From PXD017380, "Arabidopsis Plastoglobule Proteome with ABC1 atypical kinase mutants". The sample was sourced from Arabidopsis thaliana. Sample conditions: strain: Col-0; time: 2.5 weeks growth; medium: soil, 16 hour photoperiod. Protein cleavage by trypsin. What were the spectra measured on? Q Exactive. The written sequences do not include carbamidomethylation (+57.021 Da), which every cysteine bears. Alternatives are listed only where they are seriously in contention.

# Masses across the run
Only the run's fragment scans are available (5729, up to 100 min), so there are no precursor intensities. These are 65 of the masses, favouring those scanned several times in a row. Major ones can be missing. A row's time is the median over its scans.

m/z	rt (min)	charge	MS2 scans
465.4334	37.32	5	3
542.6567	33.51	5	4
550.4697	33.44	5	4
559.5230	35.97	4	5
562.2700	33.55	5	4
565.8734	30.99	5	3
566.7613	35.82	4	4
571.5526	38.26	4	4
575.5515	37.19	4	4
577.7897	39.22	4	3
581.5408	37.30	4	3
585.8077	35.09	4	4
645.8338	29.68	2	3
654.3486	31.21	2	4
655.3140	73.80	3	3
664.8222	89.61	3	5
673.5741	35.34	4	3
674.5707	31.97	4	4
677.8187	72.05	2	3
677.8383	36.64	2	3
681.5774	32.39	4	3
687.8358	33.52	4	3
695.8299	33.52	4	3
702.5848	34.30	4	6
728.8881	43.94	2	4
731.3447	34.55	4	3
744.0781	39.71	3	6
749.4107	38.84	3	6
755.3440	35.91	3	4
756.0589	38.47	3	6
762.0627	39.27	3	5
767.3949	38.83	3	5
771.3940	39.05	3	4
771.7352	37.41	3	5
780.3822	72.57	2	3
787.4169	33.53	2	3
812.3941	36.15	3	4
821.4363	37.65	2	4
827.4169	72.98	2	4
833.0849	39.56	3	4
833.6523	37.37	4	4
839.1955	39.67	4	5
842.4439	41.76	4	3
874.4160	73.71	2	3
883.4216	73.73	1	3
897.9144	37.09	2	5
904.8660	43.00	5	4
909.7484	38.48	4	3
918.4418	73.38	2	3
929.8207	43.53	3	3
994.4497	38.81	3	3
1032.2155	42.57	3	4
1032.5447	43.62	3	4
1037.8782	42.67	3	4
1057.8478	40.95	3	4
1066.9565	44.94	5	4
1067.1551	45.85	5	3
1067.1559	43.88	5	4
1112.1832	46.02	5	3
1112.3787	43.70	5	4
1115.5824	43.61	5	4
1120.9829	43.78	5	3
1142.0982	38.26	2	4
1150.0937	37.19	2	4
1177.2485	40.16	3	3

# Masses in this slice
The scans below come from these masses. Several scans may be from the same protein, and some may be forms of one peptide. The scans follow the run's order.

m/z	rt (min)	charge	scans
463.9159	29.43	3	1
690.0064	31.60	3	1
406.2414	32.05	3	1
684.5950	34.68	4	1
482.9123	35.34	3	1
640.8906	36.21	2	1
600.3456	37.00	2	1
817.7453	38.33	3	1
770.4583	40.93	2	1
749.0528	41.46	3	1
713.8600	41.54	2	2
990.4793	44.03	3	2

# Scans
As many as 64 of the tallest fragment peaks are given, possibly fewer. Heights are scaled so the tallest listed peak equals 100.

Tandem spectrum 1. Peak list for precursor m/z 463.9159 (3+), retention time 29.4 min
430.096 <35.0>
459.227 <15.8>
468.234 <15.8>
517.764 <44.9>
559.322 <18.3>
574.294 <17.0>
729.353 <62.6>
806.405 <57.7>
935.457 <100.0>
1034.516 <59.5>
Peptide call: unknown

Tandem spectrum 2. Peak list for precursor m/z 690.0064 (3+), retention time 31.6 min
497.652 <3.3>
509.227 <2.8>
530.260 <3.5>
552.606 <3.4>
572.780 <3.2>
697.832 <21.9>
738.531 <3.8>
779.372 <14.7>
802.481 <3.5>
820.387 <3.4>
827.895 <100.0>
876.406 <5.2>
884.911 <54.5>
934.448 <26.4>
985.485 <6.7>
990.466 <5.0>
Peptide call: VTVNPYSYTEEVRPEER (probable, 90%)
Protein: Esterase/lipase/thioesterase family protein (ELT4, Q9FLL7)
Peak identities:
y4 530.260
y9++ 572.780
y11++ 697.832
y12++ 779.372
y13++ 827.895
y14-NH3++ 876.406
y14++ 884.911
y15++ 934.448

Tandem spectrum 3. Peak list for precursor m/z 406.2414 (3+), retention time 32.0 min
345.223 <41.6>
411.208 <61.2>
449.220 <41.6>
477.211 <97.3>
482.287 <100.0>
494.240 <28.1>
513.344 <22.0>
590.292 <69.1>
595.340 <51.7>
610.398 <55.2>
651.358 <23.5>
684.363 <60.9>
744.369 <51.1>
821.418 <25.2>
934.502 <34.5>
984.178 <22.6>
Peptide call: QDLHLPGIVPK (probable, 90%)
Protein: Esterase/lipase/thioesterase family protein (ELT4, Q9FLL7)
Peak identities:
b4-NH3 477.211
b4 494.240
y5 513.344
b5-NH3 590.292
y6 610.398
b7-NH3 744.369

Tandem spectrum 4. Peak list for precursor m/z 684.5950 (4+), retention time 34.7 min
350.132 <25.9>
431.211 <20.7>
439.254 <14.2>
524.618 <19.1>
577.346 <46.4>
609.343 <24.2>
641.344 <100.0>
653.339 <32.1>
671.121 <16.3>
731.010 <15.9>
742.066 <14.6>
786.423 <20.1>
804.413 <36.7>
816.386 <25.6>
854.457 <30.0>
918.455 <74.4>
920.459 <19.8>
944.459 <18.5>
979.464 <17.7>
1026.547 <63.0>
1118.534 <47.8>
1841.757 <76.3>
Peptide call: GEYYSNRPPTPLLDTINYPIHM[+15.9949]K (possible, 60%); another sequence or form (possible, 40%)
Protein: 1-deoxy-D-xylulose-5-phosphate synthase, chloroplastic (DXS, Q38854), if the peptide is right
Peak identities:
b3 350.132
y3 431.211
internal-PLLD 439.254
y5-CH4SO 577.346
y5 641.344
y6 804.413
y7-CH4SO 854.457
y7 918.455

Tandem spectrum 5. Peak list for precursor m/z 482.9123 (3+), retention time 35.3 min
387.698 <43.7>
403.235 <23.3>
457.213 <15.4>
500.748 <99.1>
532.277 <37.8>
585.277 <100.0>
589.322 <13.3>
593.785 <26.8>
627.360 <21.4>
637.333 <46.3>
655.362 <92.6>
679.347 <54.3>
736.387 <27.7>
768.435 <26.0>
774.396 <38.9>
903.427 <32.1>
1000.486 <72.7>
Peptide call: LFWPEHSEFVR (confident, 99%)
Protein: Esterase/lipase/thioesterase family protein (ELT4, Q9FLL7)
Peak identities:
y6++ 387.698
y8++ 500.748
y9-NH3++ 585.277
y9++ 593.785
y5 637.333
y6 774.396
y7 903.427
y8 1000.486

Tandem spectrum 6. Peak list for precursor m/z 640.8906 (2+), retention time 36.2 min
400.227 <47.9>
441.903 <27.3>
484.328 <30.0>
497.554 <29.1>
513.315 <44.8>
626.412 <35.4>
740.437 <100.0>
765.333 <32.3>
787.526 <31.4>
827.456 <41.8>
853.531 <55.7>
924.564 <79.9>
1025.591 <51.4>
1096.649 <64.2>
Peptide call: IAATALNLIGAPR (confident, 99%)
Protein: 1-deoxy-D-xylulose-5-phosphate synthase, chloroplastic (DXS, Q38854)
Peak identities:
y4 400.227
y5 513.315
y7 740.437
y8 853.531
y9 924.564
y10 1025.591
y11 1096.649

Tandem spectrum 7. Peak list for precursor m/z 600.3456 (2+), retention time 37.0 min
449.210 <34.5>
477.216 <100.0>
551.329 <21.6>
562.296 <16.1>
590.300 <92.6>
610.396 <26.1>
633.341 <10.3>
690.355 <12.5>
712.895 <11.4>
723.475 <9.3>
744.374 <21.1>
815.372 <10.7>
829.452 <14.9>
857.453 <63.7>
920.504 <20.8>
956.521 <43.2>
Peptide call: [-17.0265]-QDLHLPGIVPK (confident, 99%)
Protein: Esterase/lipase/thioesterase family protein (ELT4, Q9FLL7)
Peak identities:
b4 477.216
b5 590.300
y6 610.396
y7 723.475
b7 744.374
b8 857.453
b9 956.521

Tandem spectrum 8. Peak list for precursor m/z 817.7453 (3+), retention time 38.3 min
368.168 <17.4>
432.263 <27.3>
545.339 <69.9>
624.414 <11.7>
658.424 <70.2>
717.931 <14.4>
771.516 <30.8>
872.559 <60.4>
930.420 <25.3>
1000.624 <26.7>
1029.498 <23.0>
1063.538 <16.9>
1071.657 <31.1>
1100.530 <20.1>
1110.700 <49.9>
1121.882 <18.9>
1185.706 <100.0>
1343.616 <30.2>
Peptide call: SASASANSQM[+15.9949]DTVNAQTLILLSGR (probable, 90%)
Protein: Esterase/lipase/thioesterase family protein (ELT4, Q9FLL7)
Peak identities:
y4 432.263
y5 545.339
y6 658.424
y7 771.516
y8 872.559
y9 1000.624
y10 1071.657
y11 1185.706

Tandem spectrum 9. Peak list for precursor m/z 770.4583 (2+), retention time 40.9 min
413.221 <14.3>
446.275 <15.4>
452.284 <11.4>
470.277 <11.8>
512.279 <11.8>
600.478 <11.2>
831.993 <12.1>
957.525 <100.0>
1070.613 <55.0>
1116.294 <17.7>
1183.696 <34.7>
Peptide call: not identified

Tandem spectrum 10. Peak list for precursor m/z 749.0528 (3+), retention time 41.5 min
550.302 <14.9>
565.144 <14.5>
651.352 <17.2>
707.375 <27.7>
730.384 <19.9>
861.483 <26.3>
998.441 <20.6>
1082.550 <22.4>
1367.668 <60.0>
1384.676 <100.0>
Peptide call: SLYYLTHGFSSQIPTFDLR (possible, 60%); another sequence or form (possible, 40%)
Protein: Esterase/lipase/thioesterase family protein (ELT4, Q9FLL7), if the peptide is right
Peak identities:
y4 550.302
y5 651.352
y6-H2O 730.384
y7 861.483
b9 1082.550
b12 1384.676

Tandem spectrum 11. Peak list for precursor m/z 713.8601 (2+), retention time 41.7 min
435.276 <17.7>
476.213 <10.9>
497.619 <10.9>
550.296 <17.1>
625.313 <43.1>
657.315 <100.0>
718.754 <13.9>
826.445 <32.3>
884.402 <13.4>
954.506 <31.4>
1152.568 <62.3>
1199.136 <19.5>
Peptide call: LPDM[+15.9949]QLYDLFR (confident, 99%)
Protein: Esterase/lipase/thioesterase family protein (ELT4, Q9FLL7)
Peak identities:
y3 435.276
y4 550.296
y10-CH4SO++ 625.313
y10++ 657.315
y6 826.445
y7 954.506
y9-CH4SO 1152.568

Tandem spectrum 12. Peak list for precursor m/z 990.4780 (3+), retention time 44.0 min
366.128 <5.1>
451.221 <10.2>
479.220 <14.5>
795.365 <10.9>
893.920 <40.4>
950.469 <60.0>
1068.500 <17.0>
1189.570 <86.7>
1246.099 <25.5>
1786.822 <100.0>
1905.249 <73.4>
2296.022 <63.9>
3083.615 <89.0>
Peptide call: SLDYISDYILPTPFEFKEYEESQR (possible, 60%); another sequence or form (possible, 40%)
Protein: Esterase/lipase/thioesterase family protein (ELT4, Q9FLL7), if the peptide is right
Peak identities:
internal-SDY 366.128
a4 451.221
b4 479.220
y14++ 893.920
y15++ 950.469
y8 1068.500
y19++ 1189.570
y20++ 1246.099
y14 1786.822

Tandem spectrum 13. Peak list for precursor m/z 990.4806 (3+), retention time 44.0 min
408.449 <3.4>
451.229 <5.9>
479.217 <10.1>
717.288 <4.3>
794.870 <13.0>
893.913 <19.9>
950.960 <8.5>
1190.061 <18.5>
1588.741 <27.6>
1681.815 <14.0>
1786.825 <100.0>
Peptide call: SLDYISDYILPTPFEFKEYEESQR (possible, 60%); another sequence or form (possible, 40%)
Protein: Esterase/lipase/thioesterase family protein (ELT4, Q9FLL7), if the peptide is right
Peak identities:
b4 479.217
y12++ 794.870
y14++ 893.913
y12 1588.741
y14 1786.825

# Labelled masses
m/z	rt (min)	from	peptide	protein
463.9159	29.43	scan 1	unassigned	-
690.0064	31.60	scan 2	VTVNPYSYTEEVRPEER	ELT4
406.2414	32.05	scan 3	QDLHLPGIVPK	ELT4
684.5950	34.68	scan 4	GEYYSNRPPTPLLDTINYPIHM[+15.9949]K (uncertain)	DXS, if the peptide is right
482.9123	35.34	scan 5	LFWPEHSEFVR	ELT4
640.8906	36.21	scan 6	IAATALNLIGAPR	DXS
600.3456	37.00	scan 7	[-17.0265]-QDLHLPGIVPK	ELT4
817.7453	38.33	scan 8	SASASANSQM[+15.9949]DTVNAQTLILLSGR	ELT4
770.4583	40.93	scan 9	unassigned	-
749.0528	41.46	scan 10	SLYYLTHGFSSQIPTFDLR (uncertain)	ELT4, if the peptide is right
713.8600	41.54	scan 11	LPDM[+15.9949]QLYDLFR	ELT4
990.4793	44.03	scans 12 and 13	SLDYISDYILPTPFEFKEYEESQR (uncertain)	ELT4, if the peptide is right

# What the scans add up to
- Scans 2, 3, 5, 7, 8 and 11: 5 peptides of Esterase/lipase/thioesterase family protein (ELT4, Q9FLL7). These scans cover residues 54-70, 296-319, 474-484, 526-536 and 597-607 of its 689 residues. Scans 10, 12 and 13 may belong here too.